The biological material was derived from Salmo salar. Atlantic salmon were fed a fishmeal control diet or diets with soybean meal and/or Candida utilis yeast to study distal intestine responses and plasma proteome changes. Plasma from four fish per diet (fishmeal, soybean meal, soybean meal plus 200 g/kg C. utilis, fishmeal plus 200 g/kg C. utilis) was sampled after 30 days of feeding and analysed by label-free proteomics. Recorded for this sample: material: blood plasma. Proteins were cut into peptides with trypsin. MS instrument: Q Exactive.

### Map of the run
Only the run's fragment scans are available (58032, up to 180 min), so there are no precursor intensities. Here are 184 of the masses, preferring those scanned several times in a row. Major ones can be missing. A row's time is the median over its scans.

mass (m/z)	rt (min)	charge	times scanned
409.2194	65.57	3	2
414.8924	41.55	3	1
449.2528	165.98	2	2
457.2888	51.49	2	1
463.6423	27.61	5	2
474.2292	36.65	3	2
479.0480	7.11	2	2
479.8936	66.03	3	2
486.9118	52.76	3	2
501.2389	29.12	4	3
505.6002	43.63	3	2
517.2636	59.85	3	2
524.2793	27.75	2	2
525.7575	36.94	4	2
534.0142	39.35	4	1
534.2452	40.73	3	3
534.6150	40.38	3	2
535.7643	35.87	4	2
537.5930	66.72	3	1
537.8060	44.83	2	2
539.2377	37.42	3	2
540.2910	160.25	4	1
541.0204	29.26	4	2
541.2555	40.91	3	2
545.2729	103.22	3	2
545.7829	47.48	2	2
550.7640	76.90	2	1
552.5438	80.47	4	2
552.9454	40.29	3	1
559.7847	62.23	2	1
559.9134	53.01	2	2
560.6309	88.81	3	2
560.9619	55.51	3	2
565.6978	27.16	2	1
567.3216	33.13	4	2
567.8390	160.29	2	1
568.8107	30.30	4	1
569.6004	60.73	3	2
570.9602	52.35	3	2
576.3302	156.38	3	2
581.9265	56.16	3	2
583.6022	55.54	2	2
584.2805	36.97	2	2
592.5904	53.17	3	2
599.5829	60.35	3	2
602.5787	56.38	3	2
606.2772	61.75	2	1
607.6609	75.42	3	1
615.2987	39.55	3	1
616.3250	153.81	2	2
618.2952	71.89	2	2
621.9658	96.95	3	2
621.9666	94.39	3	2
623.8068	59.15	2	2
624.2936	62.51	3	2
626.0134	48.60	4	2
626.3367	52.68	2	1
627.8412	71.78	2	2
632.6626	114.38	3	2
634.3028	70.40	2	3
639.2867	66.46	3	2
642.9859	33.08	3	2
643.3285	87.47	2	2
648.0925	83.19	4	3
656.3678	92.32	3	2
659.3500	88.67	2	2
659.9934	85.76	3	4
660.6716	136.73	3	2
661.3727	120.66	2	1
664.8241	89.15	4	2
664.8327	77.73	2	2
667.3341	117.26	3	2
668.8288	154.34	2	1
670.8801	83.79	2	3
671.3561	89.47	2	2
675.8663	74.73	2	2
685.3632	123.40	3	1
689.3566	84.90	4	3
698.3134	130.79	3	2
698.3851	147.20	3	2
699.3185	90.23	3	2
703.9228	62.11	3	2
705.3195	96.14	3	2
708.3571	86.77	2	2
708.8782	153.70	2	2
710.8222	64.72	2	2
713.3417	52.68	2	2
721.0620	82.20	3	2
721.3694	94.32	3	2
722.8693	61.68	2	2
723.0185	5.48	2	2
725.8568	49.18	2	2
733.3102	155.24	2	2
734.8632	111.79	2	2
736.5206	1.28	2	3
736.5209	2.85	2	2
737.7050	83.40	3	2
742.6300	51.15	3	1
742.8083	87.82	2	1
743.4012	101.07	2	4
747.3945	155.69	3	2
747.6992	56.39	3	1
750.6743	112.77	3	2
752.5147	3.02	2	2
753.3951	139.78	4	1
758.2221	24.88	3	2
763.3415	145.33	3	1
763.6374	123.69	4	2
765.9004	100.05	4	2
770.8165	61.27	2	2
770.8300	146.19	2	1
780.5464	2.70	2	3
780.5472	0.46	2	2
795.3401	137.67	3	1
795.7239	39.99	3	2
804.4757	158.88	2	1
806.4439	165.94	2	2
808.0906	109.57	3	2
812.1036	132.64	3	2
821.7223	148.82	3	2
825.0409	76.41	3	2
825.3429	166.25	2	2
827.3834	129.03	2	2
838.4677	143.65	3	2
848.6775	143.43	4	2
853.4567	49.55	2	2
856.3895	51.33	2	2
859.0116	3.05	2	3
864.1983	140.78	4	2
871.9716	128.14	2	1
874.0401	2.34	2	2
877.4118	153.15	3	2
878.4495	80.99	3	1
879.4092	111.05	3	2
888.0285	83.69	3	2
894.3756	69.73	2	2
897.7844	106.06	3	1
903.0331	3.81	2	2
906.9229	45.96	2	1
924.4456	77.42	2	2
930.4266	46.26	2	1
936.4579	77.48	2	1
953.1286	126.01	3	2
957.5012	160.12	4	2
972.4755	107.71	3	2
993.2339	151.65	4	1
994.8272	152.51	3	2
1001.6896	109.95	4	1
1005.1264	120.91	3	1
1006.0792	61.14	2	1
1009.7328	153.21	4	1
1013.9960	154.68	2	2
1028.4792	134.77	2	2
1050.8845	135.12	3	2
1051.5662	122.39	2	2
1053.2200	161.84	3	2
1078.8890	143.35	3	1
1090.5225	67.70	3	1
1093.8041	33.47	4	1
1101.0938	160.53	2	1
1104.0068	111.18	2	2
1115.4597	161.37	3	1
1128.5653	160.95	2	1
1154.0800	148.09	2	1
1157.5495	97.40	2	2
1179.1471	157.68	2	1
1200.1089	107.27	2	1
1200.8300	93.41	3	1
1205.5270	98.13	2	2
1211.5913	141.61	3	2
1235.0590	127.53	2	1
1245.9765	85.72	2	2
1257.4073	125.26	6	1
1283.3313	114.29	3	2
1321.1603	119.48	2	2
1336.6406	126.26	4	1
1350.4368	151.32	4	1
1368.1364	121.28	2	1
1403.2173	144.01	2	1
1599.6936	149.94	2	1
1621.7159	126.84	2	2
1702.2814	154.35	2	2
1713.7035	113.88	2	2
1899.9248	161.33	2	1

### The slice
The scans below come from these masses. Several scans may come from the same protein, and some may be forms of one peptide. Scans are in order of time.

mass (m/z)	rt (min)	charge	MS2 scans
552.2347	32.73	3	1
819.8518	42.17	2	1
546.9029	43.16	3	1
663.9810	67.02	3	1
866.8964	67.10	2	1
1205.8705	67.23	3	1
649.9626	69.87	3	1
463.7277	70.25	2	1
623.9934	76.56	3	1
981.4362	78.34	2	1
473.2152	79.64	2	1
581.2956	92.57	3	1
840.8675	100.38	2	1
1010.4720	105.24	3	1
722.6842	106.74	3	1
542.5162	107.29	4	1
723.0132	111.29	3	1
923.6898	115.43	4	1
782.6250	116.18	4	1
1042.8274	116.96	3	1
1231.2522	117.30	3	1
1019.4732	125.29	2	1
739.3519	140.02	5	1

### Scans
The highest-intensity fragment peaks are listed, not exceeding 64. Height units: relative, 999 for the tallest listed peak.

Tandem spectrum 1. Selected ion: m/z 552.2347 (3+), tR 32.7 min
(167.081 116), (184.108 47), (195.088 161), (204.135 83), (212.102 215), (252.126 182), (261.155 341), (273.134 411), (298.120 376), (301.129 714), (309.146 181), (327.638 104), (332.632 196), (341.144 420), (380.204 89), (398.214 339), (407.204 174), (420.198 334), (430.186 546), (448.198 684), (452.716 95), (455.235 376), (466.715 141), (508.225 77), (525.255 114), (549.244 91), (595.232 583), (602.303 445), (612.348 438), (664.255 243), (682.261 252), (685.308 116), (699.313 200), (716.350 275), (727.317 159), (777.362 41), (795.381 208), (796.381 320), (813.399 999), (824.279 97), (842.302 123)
Assigned peaks:
* 184.108 = int PN-CO
* 195.088 = int GH
* 204.135 = y(2)
* 212.102 = int PN
* 261.155 = y(3)
* 273.134 = a(2)
* 298.120 = b(4)++
* 301.129 = b(2)
* 332.632 = b(5)-H2O++
* 380.204 = y(4)-H2O
* 398.214 = y(4)
* 407.204 = y(8)++
* 420.198 = a(3)
* 430.186 = b(3)-H2O
* 448.198 = b(3)
* 455.235 = y(5)
* 595.232 = b(4)
* 602.303 = y(6)
* 664.255 = b(5)-H2O
* 682.261 = b(5)
* 716.350 = y(7)
* 813.399 = y(8)
* 824.279 = b(6)-H2O
* 842.302 = b(6)
Peptide matches:
  HYFM[+15.9949]SC[+57.0215]PNFGHGGK (confident)
Protein: Hemopexin (hpxb, A0A1S3MVQ2)

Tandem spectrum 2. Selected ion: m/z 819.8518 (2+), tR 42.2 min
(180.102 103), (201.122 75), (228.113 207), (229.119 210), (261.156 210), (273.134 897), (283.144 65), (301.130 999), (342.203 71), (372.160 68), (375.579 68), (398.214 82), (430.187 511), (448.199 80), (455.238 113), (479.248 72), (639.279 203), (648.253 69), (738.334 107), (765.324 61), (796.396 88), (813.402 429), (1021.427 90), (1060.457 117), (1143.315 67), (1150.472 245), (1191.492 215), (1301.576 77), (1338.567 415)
Compared with scan 1, the neutral mass is about 15.99 Da lighter. Recurring here: scan 1's b(2), b(3), y(3), y(4), y(5) and y(8).
Assigned peaks:
* 261.156 = y(3)
* 273.134 = a(2)
* 301.130 = b(2)
* 398.214 = y(4)
* 430.187 = b(3)-H2O
* 448.199 = b(3)
* 455.238 = y(5)
* 648.253 = b(5)-H2O
* 813.402 = y(8)
* 1060.457 = y(10)
* 1191.492 = y(11)
* 1338.567 = y(12)
Peptide matches:
  HYFMSC[+57.0215]PNFGHGGK (confident)
Protein: Hemopexin (hpxb, A0A1S3MVQ2)

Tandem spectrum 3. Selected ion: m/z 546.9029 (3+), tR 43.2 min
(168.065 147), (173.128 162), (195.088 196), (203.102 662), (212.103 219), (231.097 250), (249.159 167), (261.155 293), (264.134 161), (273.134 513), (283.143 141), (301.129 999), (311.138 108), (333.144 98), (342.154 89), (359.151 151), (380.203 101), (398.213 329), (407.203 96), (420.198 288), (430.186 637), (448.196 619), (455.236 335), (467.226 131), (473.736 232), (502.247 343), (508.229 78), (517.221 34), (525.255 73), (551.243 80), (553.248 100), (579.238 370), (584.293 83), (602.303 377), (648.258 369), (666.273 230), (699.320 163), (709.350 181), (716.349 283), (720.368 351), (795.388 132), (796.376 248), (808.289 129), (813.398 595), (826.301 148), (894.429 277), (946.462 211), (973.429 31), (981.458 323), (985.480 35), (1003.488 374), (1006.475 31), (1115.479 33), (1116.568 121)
Same neutral mass as scan 2, at another charge. Shared peaks include scan 2's b(2), b(3), y(3), y(4), y(5) and y(8).
Assigned peaks:
* 195.088 = int GH
* 212.103 = int PN
* 261.155 = y(3)
* 273.134 = a(2)
* 283.143 = int YF-CO
* 301.129 = b(2)
* 311.138 = int YF
* 342.154 = int FGH
* 380.203 = y(4)-H2O
* 398.213 = y(4)
* 407.203 = y(8)++
* 420.198 = a(3)
* 430.186 = b(3)-H2O
* 448.196 = b(3)
* 455.236 = y(5)
* 551.243 = a(4)
* 553.248 = int PNFGH
* 579.238 = b(4)
* 602.303 = y(6)
* 648.258 = b(5)-H2O
* 666.273 = b(5)
* 699.320 = y(7)-NH3
* 716.349 = y(7)
* 796.376 = y(8)-NH3
* 808.289 = b(6)-H2O
* 813.398 = y(8)
* 826.301 = b(6)
* 973.429 = y(9)
Peptide matches:
  HYFMSC[+57.0215]PNFGHGGK (confident)
Protein: Hemopexin (hpxb, A0A1S3MVQ2)
Further peaks fit a co-eluting peptide: TEQYLGPEGC[+57.0215]LDKK, 3+, precursor 546.60. Ions: b(2) 231.097, y(6) 720.368, y(8) 946.462, y(9) 1003.488, y(10) 1116.568

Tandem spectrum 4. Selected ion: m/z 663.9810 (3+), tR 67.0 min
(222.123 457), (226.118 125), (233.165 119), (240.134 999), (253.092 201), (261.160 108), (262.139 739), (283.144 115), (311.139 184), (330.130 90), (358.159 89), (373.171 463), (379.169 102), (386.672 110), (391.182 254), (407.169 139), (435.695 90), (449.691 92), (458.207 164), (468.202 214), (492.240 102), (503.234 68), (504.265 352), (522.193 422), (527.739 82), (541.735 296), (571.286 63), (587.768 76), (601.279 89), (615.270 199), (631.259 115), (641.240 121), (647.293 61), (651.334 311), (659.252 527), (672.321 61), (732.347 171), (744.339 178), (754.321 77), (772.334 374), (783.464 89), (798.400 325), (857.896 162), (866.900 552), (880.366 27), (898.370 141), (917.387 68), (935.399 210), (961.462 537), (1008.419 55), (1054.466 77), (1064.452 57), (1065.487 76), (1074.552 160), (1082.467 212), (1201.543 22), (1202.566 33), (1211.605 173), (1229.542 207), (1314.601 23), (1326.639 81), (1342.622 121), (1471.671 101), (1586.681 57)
Assigned peaks:
* 233.165 = int FL-CO
* 240.134 = b(2)-H2O
* 253.092 = int DH
* 261.160 = int FL
* 262.139 = y(2)
* 283.144 = int YF-CO
* 311.139 = int YF
* 358.159 = int LED
* 373.171 = y(3)-H2O
* 391.182 = y(3)
* 407.169 = int PGDH
* 449.691 = b(8)-H2O++
* 458.207 = int YFF
* 503.234 = int HDHI
* 504.265 = y(4)
* 522.193 = int PGDHD
* 587.768 = b(10)-H2O++
* 651.334 = y(5)
* 659.252 = int PGDHDH
* 732.347 = y(11)++
* 798.400 = y(6)
* 857.896 = y(14)-H2O++
* 866.900 = y(14)++
* 898.370 = b(8)-H2O
* 961.462 = y(7)
* 1074.552 = y(8)
* 1211.605 = y(9)
* 1326.639 = y(10)
Peptide matches:
  EKPGDHDHIYFFLEDK (confident)
Protein: Hemopexin (hpxb, A0A1S3MVQ2)

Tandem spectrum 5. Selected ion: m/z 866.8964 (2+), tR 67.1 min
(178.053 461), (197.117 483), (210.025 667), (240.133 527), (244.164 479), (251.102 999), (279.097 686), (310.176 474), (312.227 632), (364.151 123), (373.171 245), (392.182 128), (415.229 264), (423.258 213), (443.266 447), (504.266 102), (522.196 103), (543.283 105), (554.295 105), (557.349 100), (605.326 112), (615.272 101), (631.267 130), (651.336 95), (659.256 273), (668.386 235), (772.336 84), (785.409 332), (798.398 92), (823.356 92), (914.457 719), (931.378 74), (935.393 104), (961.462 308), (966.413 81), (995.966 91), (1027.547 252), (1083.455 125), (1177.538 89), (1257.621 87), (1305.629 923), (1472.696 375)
Against scan 4, this peptide measures about 257.14 Da lighter. Shared peaks include that scan's y(4), y(5), y(6) and y(7).
Assigned peaks:
* 373.171 = y(3)-H2O
* 504.266 = y(4)
* 522.196 = b(5)
* 615.272 = b(10)++
* 651.336 = y(5)
* 659.256 = b(6)
* 772.336 = b(7)
* 798.398 = y(6)
* 935.393 = b(8)
* 961.462 = y(7)
Peptide matches:
  PGDHDHIYFFLEDK (fairly confident)
Protein: Hemopexin (hpxb, A0A1S3MVQ2)

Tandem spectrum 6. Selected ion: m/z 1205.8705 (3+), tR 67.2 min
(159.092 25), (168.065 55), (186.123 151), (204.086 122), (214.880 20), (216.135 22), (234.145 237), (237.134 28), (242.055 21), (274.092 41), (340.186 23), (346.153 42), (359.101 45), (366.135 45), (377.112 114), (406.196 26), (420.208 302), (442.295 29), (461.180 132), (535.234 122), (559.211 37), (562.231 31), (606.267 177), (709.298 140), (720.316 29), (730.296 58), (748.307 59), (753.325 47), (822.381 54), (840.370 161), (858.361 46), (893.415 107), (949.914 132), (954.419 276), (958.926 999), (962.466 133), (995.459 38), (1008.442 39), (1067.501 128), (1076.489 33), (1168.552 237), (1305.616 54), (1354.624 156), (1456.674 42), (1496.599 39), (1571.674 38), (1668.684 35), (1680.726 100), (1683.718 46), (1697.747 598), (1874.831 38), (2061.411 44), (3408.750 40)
Assigned peaks:
* 186.123 = y(2)-H2O
* 359.101 = int C[+57.0215]SE-H2O
* 377.112 = int C[+57.0215]SE
* 406.196 = y(4)
* 709.298 = y(7)
* 822.381 = y(8)
* 840.370 = y(16)-H2O++
* 893.415 = y(9)
* 1008.442 = y(10)
* 1680.726 = y(16)-NH3
* 1697.747 = y(16)
Peptide matches:
  HYFMSC[+57.0215]PN[+0.9840]FGHGGKAPKC[+57.0215]SEVTLDAITSDDSGK picked at isotope +1 (tentative)
  HYFMSC[+57.0215]PNFGHGGKAPKC[+57.0215]SEVTLDAITSDDSGK picked at isotope +2 (doubtful)
Protein: Hemopexin (hpxb, A0A1S3MVQ2), if the peptide is right

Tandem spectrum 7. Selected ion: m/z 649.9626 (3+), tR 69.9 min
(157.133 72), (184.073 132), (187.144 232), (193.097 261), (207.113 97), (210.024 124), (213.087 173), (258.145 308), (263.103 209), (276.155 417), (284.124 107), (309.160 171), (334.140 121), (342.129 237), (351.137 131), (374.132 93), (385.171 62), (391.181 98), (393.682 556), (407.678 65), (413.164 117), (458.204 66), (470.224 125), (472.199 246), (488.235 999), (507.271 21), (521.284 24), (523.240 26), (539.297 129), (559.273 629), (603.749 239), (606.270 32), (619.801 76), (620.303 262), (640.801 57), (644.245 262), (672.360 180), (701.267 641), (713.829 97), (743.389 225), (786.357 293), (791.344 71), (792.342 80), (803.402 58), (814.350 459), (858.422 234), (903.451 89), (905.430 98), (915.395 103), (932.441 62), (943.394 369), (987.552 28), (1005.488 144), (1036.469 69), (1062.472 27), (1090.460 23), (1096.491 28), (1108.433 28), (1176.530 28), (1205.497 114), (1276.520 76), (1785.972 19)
Assigned peaks:
* 213.087 = b(2)
* 258.145 = y(2)-H2O
* 263.103 = int FD
* 276.155 = y(2)
* 284.124 = int APD
* 334.140 = int FDA
* 342.129 = b(6)-H2O++
* 351.137 = b(6)++
* 391.181 = y(3)
* 407.678 = b(7)++
* 413.164 = int APDE
* 470.224 = y(4)-H2O
* 472.199 = b(8)++
* 488.235 = y(4)
* 559.273 = y(5)
* 644.245 = b(5)
* 672.360 = y(6)
* 701.267 = b(6)
* 743.389 = y(7)
* 786.357 = a(7)
* 814.350 = b(7)
* 858.422 = y(8)
* 915.395 = a(8)
* 943.394 = b(8)
* 1005.488 = y(9)
* 1062.472 = a(9)
* 1090.460 = b(9)
* 1205.497 = b(10)
* 1276.520 = b(11)
Peptide matches:
  PDRC[+57.0215]DGIEFDAIAPDEK (confident)
Protein: Hemopexin (hpxb, A0A1S3MVQ2)

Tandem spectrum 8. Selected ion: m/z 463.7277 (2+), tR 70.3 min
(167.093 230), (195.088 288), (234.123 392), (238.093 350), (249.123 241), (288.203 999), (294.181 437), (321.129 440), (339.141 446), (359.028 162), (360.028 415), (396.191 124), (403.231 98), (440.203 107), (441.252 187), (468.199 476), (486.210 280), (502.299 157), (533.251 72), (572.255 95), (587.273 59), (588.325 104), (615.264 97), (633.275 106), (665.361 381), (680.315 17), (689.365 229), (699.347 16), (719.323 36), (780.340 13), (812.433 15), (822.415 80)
Assigned peaks:
* 238.093 = b(2)
* 249.123 = int TF
* 294.181 = y(2)
* 321.129 = b(3)-H2O
* 339.141 = b(3)
* 396.191 = int TFF
* 441.252 = y(3)
* 468.199 = b(4)-H2O
* 486.210 = b(4)
* 533.251 = int HTFF
* 615.264 = b(5)-H2O
* 633.275 = b(5)
* 689.365 = y(5)
* 780.340 = b(6)
Peptide matches:
  [+43.0058]-GHTFFFK (fairly confident)
Protein: Hemopexin (hpxb, A0A1S3MVQ2)

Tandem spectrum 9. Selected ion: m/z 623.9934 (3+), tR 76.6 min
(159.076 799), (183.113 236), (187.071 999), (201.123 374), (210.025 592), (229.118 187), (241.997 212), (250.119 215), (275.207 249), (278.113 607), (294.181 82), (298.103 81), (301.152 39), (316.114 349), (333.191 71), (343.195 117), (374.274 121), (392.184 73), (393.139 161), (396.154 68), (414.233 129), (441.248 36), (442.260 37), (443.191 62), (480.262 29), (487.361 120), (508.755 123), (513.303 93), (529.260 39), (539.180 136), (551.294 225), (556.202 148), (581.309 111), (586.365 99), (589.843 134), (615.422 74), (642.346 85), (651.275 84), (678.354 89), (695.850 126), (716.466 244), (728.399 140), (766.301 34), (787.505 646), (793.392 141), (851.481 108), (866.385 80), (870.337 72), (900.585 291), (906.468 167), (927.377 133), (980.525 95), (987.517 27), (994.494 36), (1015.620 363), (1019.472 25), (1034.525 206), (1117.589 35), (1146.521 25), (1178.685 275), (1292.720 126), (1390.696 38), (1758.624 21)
Assigned peaks:
* 159.076 = a(2)
* 187.071 = b(2)
* 201.123 = int EV-CO
* 229.118 = int EV
* 250.119 = int YN-CO
* 275.207 = y(2)
* 278.113 = int YN
* 298.103 = b(3)-H2O
* 301.152 = int ATQ
* 316.114 = b(3)
* 343.195 = int TQL
* 374.274 = y(3)
* 392.184 = int EVY
* 393.139 = int NYD
* 414.233 = int IATQ
* 487.361 = y(4)
* 556.202 = int YNYD
* 589.843 = y(10)++
* 615.422 = y(5)
* 716.466 = y(6)
* 728.399 = y(12)++
* 787.505 = y(7)
* 900.585 = y(8)
* 1015.620 = y(9)
* 1178.685 = y(10)
* 1292.720 = y(11)
Peptide matches:
  GEEVYNYDIATQLVKK (confident)
Protein: Hemopexin (hpxb, A0A1S3MVQ2)

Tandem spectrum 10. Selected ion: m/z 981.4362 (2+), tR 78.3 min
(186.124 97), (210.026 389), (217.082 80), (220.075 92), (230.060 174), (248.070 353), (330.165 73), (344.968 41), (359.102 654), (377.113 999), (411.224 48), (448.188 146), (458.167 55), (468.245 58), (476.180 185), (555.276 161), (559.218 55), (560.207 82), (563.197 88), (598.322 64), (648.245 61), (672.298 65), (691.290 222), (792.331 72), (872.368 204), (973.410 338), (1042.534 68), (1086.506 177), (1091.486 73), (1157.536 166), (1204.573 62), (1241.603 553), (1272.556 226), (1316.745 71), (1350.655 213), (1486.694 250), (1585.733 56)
Assigned peaks:
* 186.124 = int GK
* 217.082 = int SE
* 220.075 = a(2)
* 230.060 = b(2)-H2O
* 248.070 = b(2)
* 330.165 = int EVT
* 359.102 = b(3)-H2O
* 377.113 = b(3)
* 411.224 = y(3)
* 448.188 = a(4)
* 458.167 = b(4)-H2O
* 468.245 = y(4)
* 476.180 = b(4)
* 555.276 = y(5)
* 559.218 = b(5)-H2O
* 672.298 = b(6)-H2O
* 872.368 = y(8)
* 973.410 = y(9)
* 1086.506 = y(10)
* 1157.536 = y(11)
* 1272.556 = y(12)
* 1486.694 = y(14)
Peptide matches:
  C[+57.0215]SEVTLDAITSDDSGKTY (confident)
Protein: Hemopexin (hpxb, A0A1S3MVQ2)

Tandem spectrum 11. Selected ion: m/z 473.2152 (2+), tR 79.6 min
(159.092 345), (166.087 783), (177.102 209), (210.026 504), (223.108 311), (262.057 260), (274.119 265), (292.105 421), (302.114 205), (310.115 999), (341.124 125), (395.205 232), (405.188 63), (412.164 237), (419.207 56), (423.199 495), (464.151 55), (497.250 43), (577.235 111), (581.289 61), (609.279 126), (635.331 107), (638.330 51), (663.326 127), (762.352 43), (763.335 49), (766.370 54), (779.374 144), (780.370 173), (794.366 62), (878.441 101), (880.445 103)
Assigned peaks:
* 159.092 = imm(W)
* 166.087 = y(1)
* 223.108 = y(2)
* 292.105 = b(3)-H2O
* 310.115 = b(3)
* 395.205 = a(4)
* 405.188 = b(4)-H2O
* 423.199 = b(4)
* 609.279 = b(5)
Peptide matches:
  GDHLWNGF (confident)
Protein: Hemopexin (hpxb, A0A1S3MVQ2)

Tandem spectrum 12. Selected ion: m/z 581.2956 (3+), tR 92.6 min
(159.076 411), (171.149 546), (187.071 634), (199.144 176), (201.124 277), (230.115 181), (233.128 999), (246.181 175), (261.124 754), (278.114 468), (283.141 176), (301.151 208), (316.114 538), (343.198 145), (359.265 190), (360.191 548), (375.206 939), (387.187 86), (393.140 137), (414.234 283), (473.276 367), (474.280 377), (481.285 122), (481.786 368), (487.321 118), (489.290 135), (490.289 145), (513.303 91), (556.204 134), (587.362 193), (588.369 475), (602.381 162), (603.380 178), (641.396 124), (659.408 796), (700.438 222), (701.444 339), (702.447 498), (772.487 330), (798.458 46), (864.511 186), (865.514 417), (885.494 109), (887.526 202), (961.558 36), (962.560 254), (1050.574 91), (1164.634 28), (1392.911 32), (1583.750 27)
Compared with scan 9, this peptide measures about 128.09 Da lighter. Recurring here: that scan's b(2) and b(3). Shifted by that mass: that scan's y(3) to 246.181 (y(2) here), y(4) to 359.265 (y(3) here), y(5) to 487.321 (y(4) here), y(6) to 588.369 (y(5) here), y(7) to 659.408 (y(6) here).
Assigned peaks:
* 159.076 = a(2)
* 187.071 = b(2)
* 246.181 = y(2)
* 283.141 = int ATQ-H2O
* 301.151 = int ATQ
* 316.114 = b(3)
* 343.198 = int TQL
* 359.265 = y(3)
* 393.140 = int NYD
* 414.234 = int IATQ
* 487.321 = y(4)
* 556.204 = int YNYD
* 588.369 = y(5)
* 641.396 = y(6)-H2O
* 659.408 = y(6)
* 772.487 = y(7)
* 887.526 = y(8)
* 1050.574 = y(9)
* 1164.634 = y(10)
Peptide matches:
  GEEVYNYDIATQLVK (confident)
Protein: Hemopexin (hpxb, A0A1S3MVQ2)

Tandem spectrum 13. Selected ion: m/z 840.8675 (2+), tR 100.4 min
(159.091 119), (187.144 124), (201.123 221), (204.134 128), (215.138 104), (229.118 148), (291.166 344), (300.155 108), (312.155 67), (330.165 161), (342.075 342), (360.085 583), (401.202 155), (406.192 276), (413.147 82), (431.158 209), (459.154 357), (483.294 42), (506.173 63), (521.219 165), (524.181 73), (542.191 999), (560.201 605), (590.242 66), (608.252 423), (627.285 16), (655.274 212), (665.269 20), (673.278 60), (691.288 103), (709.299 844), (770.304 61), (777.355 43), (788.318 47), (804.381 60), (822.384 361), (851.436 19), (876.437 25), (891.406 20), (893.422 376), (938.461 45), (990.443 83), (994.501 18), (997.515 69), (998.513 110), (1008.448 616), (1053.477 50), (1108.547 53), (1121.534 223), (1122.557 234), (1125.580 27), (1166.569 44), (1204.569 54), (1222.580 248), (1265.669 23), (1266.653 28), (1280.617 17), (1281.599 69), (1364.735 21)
Assigned peaks:
* 187.144 = int TL-CO
* 201.123 = int VT
* 204.134 = y(2)
* 215.138 = int TL
* 229.118 = int EV
* 291.166 = y(3)
* 300.155 = int LDA
* 312.155 = int EVT-H2O
* 330.165 = int EVT
* 342.075 = b(3)-H2O
* 360.085 = b(3)
* 401.202 = int TLDA
* 406.192 = y(4)
* 431.158 = a(4)
* 459.154 = b(4)
* 521.219 = y(5)
* 542.191 = b(5)-H2O
* 560.201 = b(5)
* 590.242 = y(6)-H2O
* 608.252 = y(6)
* 655.274 = b(6)-H2O
* 691.288 = y(7)-H2O
* 709.299 = y(7)
* 770.304 = b(7)-H2O
* 788.318 = b(7)
* 822.384 = y(8)
* 893.422 = y(9)
* 990.443 = y(10)-H2O
* 1008.448 = y(10)
* 1121.534 = y(11)
* 1204.569 = y(12)-H2O
* 1222.580 = y(12)
Peptide matches:
  C[+39.9949]SEVTLDAITSDDSGK (leaning)
Protein: Hemopexin (hpxb, A0A1S3MVQ2), if the peptide is right

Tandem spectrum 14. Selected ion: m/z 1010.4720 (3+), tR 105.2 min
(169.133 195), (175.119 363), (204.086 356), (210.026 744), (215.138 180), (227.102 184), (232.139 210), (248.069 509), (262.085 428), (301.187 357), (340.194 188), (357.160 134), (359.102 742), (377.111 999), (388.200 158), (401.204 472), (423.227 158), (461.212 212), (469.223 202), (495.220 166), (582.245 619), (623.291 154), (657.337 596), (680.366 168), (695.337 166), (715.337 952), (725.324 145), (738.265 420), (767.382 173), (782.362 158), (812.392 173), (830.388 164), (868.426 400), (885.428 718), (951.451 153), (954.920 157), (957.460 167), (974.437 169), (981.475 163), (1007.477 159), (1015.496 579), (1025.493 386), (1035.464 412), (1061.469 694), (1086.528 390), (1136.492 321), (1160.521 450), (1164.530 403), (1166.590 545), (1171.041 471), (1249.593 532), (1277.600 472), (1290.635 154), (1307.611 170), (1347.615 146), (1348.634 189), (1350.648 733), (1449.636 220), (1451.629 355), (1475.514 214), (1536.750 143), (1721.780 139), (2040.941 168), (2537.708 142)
Against scan 10, the neutral mass is about 1067.54 Da heavier. Shared peaks include that scan's b(2) and b(3). Moved by the same mass: that scan's y(9) to 2040.941 (y(18) here).
Assigned peaks:
* 175.119 = y(1)
* 248.069 = b(2)
* 359.102 = b(3)-H2O
* 377.111 = b(3)
* 401.204 = int TLDA
* 469.223 = y(3)
* 767.382 = y(6)
* 868.426 = y(7)
* 1015.496 = y(8)
* 1086.528 = y(9)
* 1160.521 = b(22)++
* 1249.593 = y(10)
* 1277.600 = y(23)++
* 1350.648 = y(11)
* 2040.941 = y(18)
Peptide matches:
  C[+57.0215]SEVTLDAITSDDSGKTYAFTGQIYMR (confident)
Protein: Hemopexin (hpxb, A0A1S3MVQ2)

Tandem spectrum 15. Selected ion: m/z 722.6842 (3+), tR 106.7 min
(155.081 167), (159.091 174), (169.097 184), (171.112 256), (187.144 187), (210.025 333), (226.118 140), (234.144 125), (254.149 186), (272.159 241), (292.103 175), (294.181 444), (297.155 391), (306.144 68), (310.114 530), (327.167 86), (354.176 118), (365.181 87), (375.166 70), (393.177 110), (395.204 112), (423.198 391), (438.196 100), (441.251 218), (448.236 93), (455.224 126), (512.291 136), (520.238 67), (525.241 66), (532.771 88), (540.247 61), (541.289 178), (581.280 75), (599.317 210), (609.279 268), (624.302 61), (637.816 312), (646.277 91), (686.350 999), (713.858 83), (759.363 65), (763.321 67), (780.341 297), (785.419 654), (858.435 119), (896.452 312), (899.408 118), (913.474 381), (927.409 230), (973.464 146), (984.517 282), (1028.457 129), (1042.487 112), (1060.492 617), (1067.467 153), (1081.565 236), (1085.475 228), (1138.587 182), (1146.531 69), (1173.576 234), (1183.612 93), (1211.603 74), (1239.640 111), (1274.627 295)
Against scan 11, this peptide measures about 1220.61 Da heavier. Recurring here: scan 11's b(3), b(4) and b(5).
Assigned peaks:
* 155.081 = int GP
* 159.091 = imm(W)
* 169.097 = int PA
* 226.118 = int GPA
* 292.103 = b(3)-H2O
* 294.181 = y(2)
* 297.155 = int PAQ
* 306.144 = int GFT
* 310.114 = b(3)
* 327.167 = int TGPA
* 354.176 = int GPAQ
* 393.177 = int SSAF
* 395.204 = a(4)
* 423.198 = b(4)
* 441.251 = y(3)
* 448.236 = y(8)-H2O++
* 512.291 = y(4)
* 532.771 = y(10)-NH3++
* 541.289 = y(10)++
* 581.280 = a(5)
* 599.317 = y(5)
* 609.279 = b(5)
* 686.350 = y(6)
* 713.858 = y(14)-NH3++
* 763.321 = b(7)-NH3
* 780.341 = b(7)
* 785.419 = y(7)
* 896.452 = y(8)-NH3
* 913.474 = y(8)
* 927.409 = b(8)
* 984.517 = y(9)
* 1028.457 = b(9)
* 1067.467 = b(10)-H2O
* 1081.565 = y(10)
* 1085.475 = b(10)
* 1138.587 = y(11)
* 1239.640 = y(12)
Peptide matches:
  GDHLWNGFTGPAQVSSAFFK (confident)
Protein: Hemopexin (hpxb, A0A1S3MVQ2)

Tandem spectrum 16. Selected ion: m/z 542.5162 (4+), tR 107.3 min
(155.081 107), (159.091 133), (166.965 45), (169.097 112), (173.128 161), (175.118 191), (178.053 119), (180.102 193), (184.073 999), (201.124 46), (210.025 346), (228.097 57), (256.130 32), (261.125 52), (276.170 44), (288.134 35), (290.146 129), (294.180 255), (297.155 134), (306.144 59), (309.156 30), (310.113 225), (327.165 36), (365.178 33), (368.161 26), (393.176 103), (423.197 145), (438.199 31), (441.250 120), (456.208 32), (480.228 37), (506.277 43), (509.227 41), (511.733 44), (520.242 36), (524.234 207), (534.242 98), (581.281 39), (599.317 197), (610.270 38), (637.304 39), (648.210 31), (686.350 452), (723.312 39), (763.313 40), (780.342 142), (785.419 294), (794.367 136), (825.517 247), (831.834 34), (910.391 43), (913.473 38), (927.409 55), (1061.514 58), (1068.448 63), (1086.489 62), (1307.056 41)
Assigned peaks:
* 159.091 = imm(W)
* 256.130 = int TGP
* 276.170 = y(2)-H2O
* 288.134 = int GFT-H2O
* 294.180 = y(2)
* 297.155 = int PAQ
* 306.144 = int GFT
* 310.113 = b(3)
* 327.165 = int TGPA
* 393.176 = int SSAF
* 423.197 = b(4)
* 441.250 = y(3)
* 534.242 = b(10)-H2O++
* 599.317 = y(5)
* 686.350 = y(6)
* 723.312 = b(6)
* 763.313 = b(7)-NH3
* 780.342 = b(7)
* 785.419 = y(7)
* 910.391 = b(8)-NH3
* 913.473 = y(8)
* 927.409 = b(8)
* 1068.448 = b(10)-NH3
Peptide matches:
  GDHLWNGFTGPAQVSSAFFK picked at isotope +1 (confident)
Protein: Hemopexin (hpxb, A0A1S3MVQ2)

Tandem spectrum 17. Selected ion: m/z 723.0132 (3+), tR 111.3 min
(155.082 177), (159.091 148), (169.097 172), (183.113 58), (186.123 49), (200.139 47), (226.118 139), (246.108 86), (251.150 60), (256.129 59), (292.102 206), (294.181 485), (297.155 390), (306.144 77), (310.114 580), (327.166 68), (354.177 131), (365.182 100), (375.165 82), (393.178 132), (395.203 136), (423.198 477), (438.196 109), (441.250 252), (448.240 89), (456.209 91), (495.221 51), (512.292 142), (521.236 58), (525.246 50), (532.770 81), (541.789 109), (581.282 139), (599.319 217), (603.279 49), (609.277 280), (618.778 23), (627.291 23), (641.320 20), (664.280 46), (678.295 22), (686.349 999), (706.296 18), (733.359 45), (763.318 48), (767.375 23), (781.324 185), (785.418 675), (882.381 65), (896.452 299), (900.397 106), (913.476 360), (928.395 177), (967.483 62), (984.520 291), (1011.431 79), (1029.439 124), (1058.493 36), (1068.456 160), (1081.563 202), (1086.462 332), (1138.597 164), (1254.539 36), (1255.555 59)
Against scan 15, the neutral mass is about 0.99 Da heavier. Shared peaks include scan 15's y(3), y(5), y(6), y(7), y(8), y(9), y(10) and y(11). Shifted by that mass: scan 15's b(7) to 781.324, b(8) to 928.395, b(9) to 1029.439, b(10) to 1086.462.
Assigned peaks:
* 155.082 = int GP
* 159.091 = imm(W)
* 169.097 = int PA
* 226.118 = int GPA
* 246.108 = int SSA
* 251.150 = int HL
* 256.129 = int TGP
* 292.102 = b(3)-H2O
* 294.181 = y(2)
* 297.155 = int PAQ
* 306.144 = int GFT
* 310.114 = b(3)
* 327.166 = int TGPA
* 354.177 = int GPAQ
* 393.178 = int SSAF
* 395.203 = a(4)
* 423.198 = b(4)
* 441.250 = y(3)
* 448.240 = y(8)-H2O++
* 532.770 = y(10)-NH3++
* 581.282 = a(5)
* 599.319 = y(5)
* 609.277 = b(5)
* 618.778 = b(12)-H2O++
* 686.349 = y(6)
* 706.296 = b(6)-H2O
* 763.318 = b(7)-H2O
* 781.324 = b(7)
* 785.418 = y(7)
* 896.452 = y(8)-NH3
* 900.397 = a(8)
* 913.476 = y(8)
* 928.395 = b(8)
* 967.483 = y(9)-NH3
* 984.520 = y(9)
* 1011.431 = b(9)-H2O
* 1029.439 = b(9)
* 1068.456 = b(10)-H2O
* 1081.563 = y(10)
* 1086.462 = b(10)
* 1138.597 = y(11)
Peptide matches:
  GDHLWN[+0.9840]GFTGPAQVSSAFFK (fairly confident)
Protein: Hemopexin (hpxb, A0A1S3MVQ2)

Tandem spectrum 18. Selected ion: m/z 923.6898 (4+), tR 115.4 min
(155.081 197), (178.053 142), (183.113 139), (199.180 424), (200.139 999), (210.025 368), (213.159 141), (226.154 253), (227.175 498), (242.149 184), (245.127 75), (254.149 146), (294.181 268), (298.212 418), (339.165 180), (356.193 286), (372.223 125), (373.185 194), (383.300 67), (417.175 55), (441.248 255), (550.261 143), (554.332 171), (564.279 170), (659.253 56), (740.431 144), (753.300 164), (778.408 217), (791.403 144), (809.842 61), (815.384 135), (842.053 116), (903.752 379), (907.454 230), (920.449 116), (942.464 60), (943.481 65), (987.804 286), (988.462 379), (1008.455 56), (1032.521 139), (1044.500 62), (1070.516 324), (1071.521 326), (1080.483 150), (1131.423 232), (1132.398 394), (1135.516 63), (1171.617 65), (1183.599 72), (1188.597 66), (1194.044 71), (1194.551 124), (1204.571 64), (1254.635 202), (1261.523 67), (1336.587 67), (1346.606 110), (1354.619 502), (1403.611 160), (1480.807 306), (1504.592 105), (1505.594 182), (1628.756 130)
Assigned peaks:
* 200.139 = a(2)
* 242.149 = int AAV
* 254.149 = int PGV
* 294.181 = y(2)
* 339.165 = b(3)-NH3
* 356.193 = b(3)
* 417.175 = int DFPG
* 441.248 = y(3)
* 550.261 = int PSHLD
* 554.332 = y(4)
* 740.431 = y(6)
* 842.053 = y(22)+++
* 943.481 = b(18)-H2O++
* 987.804 = y(27)+++
* 1194.044 = y(21)++
* 1194.551 = y(21)++ isotope
* 1346.606 = y(11)
* 1354.619 = y(24)++
* 1403.611 = y(12)
* 1628.756 = y(14)
Peptide matches:
  NIQLDFPGVPSHLDAAVEC[+57.0215]PKGEC[+57.0215]N[+0.9840]SDSVLFFK (tentative)
Protein: Hemopexin (hpxb, A0A1S3MVQ2), if the peptide is right

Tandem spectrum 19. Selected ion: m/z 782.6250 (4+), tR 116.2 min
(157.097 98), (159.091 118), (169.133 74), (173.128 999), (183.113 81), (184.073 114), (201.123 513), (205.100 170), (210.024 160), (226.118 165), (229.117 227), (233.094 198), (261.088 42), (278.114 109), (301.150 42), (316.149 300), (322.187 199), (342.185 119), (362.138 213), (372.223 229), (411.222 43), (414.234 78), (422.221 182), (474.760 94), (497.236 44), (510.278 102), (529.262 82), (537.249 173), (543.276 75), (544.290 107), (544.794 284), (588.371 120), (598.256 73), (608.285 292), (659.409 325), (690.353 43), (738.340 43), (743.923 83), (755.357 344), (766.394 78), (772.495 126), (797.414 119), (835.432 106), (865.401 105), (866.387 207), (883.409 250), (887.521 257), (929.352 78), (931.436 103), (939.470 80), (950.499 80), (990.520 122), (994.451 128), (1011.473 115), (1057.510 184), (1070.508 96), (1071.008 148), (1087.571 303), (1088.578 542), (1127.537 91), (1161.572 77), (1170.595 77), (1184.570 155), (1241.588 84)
Assigned peaks:
* 588.371 = y(5)
* 659.409 = y(6)
* 772.495 = y(7)
* 887.521 = y(8)
Peptide matches:
  GEC[+57.0215]NSDSVLFFKGEEVYNYDIATQLVK picked at isotope +2 (tentative)
  GEC[+57.0215]N[+0.9840]SDSVLFFKGEEVYNYDIATQLVK picked at isotope +1 (doubtful)
Protein: Hemopexin (hpxb, A0A1S3MVQ2), if the peptide is right

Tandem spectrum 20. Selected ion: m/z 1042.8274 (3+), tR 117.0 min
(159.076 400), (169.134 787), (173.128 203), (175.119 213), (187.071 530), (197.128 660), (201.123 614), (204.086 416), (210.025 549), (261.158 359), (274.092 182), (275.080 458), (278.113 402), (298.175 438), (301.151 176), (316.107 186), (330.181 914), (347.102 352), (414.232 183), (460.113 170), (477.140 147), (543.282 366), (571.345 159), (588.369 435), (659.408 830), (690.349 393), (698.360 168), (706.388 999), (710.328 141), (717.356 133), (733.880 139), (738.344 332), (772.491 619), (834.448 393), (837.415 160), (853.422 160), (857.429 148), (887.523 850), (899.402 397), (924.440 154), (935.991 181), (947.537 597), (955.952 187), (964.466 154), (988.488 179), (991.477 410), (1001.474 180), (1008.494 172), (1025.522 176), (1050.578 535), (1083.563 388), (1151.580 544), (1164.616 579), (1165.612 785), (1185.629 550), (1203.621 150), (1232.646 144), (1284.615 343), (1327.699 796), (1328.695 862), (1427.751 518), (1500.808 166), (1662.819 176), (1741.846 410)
Against scan 12, this peptide measures about 1384.60 Da heavier. The peaks in common include scan 12's b(2), y(5), y(6), y(7), y(8) and y(9).
Assigned peaks:
* 159.076 = a(2)
* 187.071 = b(2)
* 301.151 = int ATQ
* 347.102 = b(3)
* 414.232 = int IATQ
* 477.140 = int C[+57.0215]NSD
* 571.345 = y(5)-NH3
* 588.369 = y(5)
* 659.408 = y(6)
* 772.491 = y(7)
* 887.523 = y(8)
* 935.991 = y(16)++
* 1050.578 = y(9)
* 1165.612 = y(10)
* 1232.646 = y(21)++
* 1328.695 = y(11)
* 1427.751 = y(12)
Peptide matches:
  GEC[+57.0215]NSDSVLFFKGEEVYN[+0.9840]YDIATQLVK (leaning)
  GEC[+57.0215]NSDSVLFFKGEEVYNYDIATQLVK picked at isotope +1 (doubtful)
Protein: Hemopexin (hpxb, A0A1S3MVQ2), if the peptide is right

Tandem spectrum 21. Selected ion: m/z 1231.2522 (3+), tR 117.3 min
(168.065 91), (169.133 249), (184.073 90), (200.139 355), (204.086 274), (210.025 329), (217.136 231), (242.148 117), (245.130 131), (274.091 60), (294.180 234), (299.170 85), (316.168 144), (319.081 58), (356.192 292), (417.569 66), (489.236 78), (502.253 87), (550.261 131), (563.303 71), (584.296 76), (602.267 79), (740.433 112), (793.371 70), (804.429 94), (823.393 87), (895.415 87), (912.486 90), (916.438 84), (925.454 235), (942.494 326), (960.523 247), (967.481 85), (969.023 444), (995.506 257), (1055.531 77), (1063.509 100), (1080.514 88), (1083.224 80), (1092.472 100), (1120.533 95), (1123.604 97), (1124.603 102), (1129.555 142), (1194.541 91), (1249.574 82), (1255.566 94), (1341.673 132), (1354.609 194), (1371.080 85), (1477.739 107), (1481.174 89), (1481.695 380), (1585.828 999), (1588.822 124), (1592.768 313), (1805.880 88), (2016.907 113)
Assigned peaks:
* 200.139 = a(2)
* 242.148 = int AAV
* 294.180 = y(2)
* 356.192 = b(3)
* 550.261 = int PSHLD
* 584.296 = b(5)
* 740.433 = y(6)
* 925.454 = y(8)-NH3
* 942.494 = y(8)
* 967.481 = b(9)-NH3
* 1354.609 = y(24)++
* 1481.174 = y(27)++
* 2016.907 = y(17)
Peptide matches:
  NIQLDFPGVPSHLDAAVEC[+57.0215]PKGEC[+57.0215]N[+0.9840]SDSVLFFK (fairly confident)
Protein: Hemopexin (hpxb, A0A1S3MVQ2)

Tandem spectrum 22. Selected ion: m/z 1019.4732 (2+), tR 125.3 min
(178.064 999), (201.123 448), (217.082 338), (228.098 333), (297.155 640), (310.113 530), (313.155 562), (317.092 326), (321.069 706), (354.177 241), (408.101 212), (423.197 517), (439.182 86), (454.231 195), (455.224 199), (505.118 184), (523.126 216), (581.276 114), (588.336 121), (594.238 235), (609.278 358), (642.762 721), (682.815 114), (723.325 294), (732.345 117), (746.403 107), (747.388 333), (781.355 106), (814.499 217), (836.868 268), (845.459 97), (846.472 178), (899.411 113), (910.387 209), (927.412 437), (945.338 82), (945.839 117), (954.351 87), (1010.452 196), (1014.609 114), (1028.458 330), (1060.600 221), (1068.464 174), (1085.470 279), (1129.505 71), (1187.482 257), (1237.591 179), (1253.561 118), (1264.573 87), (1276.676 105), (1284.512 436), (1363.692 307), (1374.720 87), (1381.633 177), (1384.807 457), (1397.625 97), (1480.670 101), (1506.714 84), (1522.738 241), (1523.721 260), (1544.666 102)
Relative to scan 15, this peptide measures about 128.10 Da lighter. The peaks in common include scan 15's b(3), b(4), b(5), b(8), b(9) and b(10). Shifted by that mass: scan 15's y(3) to 313.155 (y(2) here).
Assigned peaks:
* 297.155 = int PAQ
* 310.113 = b(3)
* 313.155 = y(2)
* 354.177 = int GPAQ
* 423.197 = b(4)
* 609.278 = b(5)
* 682.815 = b(13)-NH3++
* 723.325 = b(6)
* 732.345 = b(14)-NH3++
* 899.411 = a(8)
* 910.387 = b(8)-NH3
* 927.412 = b(8)
* 1010.452 = precursor-H2O++
* 1028.458 = b(9)
* 1068.464 = b(10)-NH3
* 1085.470 = b(10)
* 1253.561 = b(12)
* 1381.633 = b(13)
* 1480.670 = b(14)
Peptide matches:
  GDHLWNGFTGPAQVSSAFF (confident)
Protein: Hemopexin (hpxb, A0A1S3MVQ2)

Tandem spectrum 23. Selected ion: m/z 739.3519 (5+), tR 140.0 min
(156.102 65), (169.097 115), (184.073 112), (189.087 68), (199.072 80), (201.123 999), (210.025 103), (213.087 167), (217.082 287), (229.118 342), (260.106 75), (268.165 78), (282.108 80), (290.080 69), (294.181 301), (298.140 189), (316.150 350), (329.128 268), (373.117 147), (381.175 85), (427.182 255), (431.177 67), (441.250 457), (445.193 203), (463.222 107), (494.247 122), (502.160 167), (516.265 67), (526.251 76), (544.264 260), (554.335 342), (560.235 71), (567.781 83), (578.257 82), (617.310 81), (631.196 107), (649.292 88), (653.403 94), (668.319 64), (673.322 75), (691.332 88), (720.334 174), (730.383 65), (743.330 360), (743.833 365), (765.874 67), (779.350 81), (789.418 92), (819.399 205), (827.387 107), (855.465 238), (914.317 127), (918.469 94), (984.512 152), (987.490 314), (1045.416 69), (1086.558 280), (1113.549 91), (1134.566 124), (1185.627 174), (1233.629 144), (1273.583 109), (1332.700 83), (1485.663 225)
Assigned peaks:
* 201.123 = a(2)
* 229.118 = b(2)
* 294.181 = y(2)
* 441.250 = y(3)
* 554.335 = y(4)
* 653.403 = y(5)
* 765.874 = y(13)++
* 855.465 = y(7)
Peptide matches:
  N[+0.9840]IQLDFPGVPSHLDAAVEC[+57.0215]PKGEC[+57.0215]NSDSVLFFK picked at isotope +1 (tentative)
  NIQLDFPGVPSHLDAAVEC[+57.0215]PKGEC[+57.0215]N[+0.9840]SDSVLFFK picked at isotope +1 (doubtful)
  NIQLDFPGVPSHLDAAVEC[+57.0215]PKGEC[+57.0215]NSDSVLFFK picked at isotope +2 (doubtful)
Protein: Hemopexin (hpxb, A0A1S3MVQ2), if the peptide is right

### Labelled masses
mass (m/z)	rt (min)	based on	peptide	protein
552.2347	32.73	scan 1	HYFM[+15.9949]SC[+57.0215]PNFGHGGK	hpxb
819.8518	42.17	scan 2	HYFMSC[+57.0215]PNFGHGGK	hpxb
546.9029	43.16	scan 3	HYFMSC[+57.0215]PNFGHGGK	hpxb
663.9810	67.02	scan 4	EKPGDHDHIYFFLEDK	hpxb
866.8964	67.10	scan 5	PGDHDHIYFFLEDK	hpxb
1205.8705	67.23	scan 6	HYFMSC[+57.0215]PN[+0.9840]FGHGGKAPKC[+57.0215]SEVTLDAITSDDSGK picked at isotope +1 (only a guess)	hpxb, if the peptide is right
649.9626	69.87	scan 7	PDRC[+57.0215]DGIEFDAIAPDEK	hpxb
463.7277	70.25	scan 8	[+43.0058]-GHTFFFK	hpxb
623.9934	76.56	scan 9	GEEVYNYDIATQLVKK	hpxb
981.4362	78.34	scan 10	C[+57.0215]SEVTLDAITSDDSGKTY	hpxb
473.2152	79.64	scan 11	GDHLWNGF	hpxb
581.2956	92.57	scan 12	GEEVYNYDIATQLVK	hpxb
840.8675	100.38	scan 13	C[+39.9949]SEVTLDAITSDDSGK (uncertain)	hpxb, if the peptide is right
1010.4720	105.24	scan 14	C[+57.0215]SEVTLDAITSDDSGKTYAFTGQIYMR	hpxb
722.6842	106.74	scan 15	GDHLWNGFTGPAQVSSAFFK	hpxb
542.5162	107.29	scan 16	GDHLWNGFTGPAQVSSAFFK picked at isotope +1	hpxb
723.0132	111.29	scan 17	GDHLWN[+0.9840]GFTGPAQVSSAFFK	hpxb
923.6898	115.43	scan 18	NIQLDFPGVPSHLDAAVEC[+57.0215]PKGEC[+57.0215]N[+0.9840]SDSVLFFK (uncertain)	hpxb, if the peptide is right
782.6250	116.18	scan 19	GEC[+57.0215]NSDSVLFFKGEEVYNYDIATQLVK picked at isotope +2 (uncertain)	hpxb, if the peptide is right
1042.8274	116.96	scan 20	GEC[+57.0215]NSDSVLFFKGEEVYN[+0.9840]YDIATQLVK (uncertain)	hpxb, if the peptide is right
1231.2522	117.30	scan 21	NIQLDFPGVPSHLDAAVEC[+57.0215]PKGEC[+57.0215]N[+0.9840]SDSVLFFK	hpxb
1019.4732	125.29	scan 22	GDHLWNGFTGPAQVSSAFF	hpxb
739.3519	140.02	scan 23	N[+0.9840]IQLDFPGVPSHLDAAVEC[+57.0215]PKGEC[+57.0215]NSDSVLFFK picked at isotope +1 (only a guess)	hpxb, if the peptide is right

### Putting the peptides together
- Scans 1, 2, 3, 4, 5, 7, 8, 9, 10, 11, 12, 14, 15, 16, 17, 21 and 22: 13 peptides of Hemopexin (hpxb, A0A1S3MVQ2). These scans cover residues 45-88, 109-124, 140-188, 235-248 and 252-278 of its 440 residues. Scans 6, 13, 18, 19, 20 and 23 may belong here too.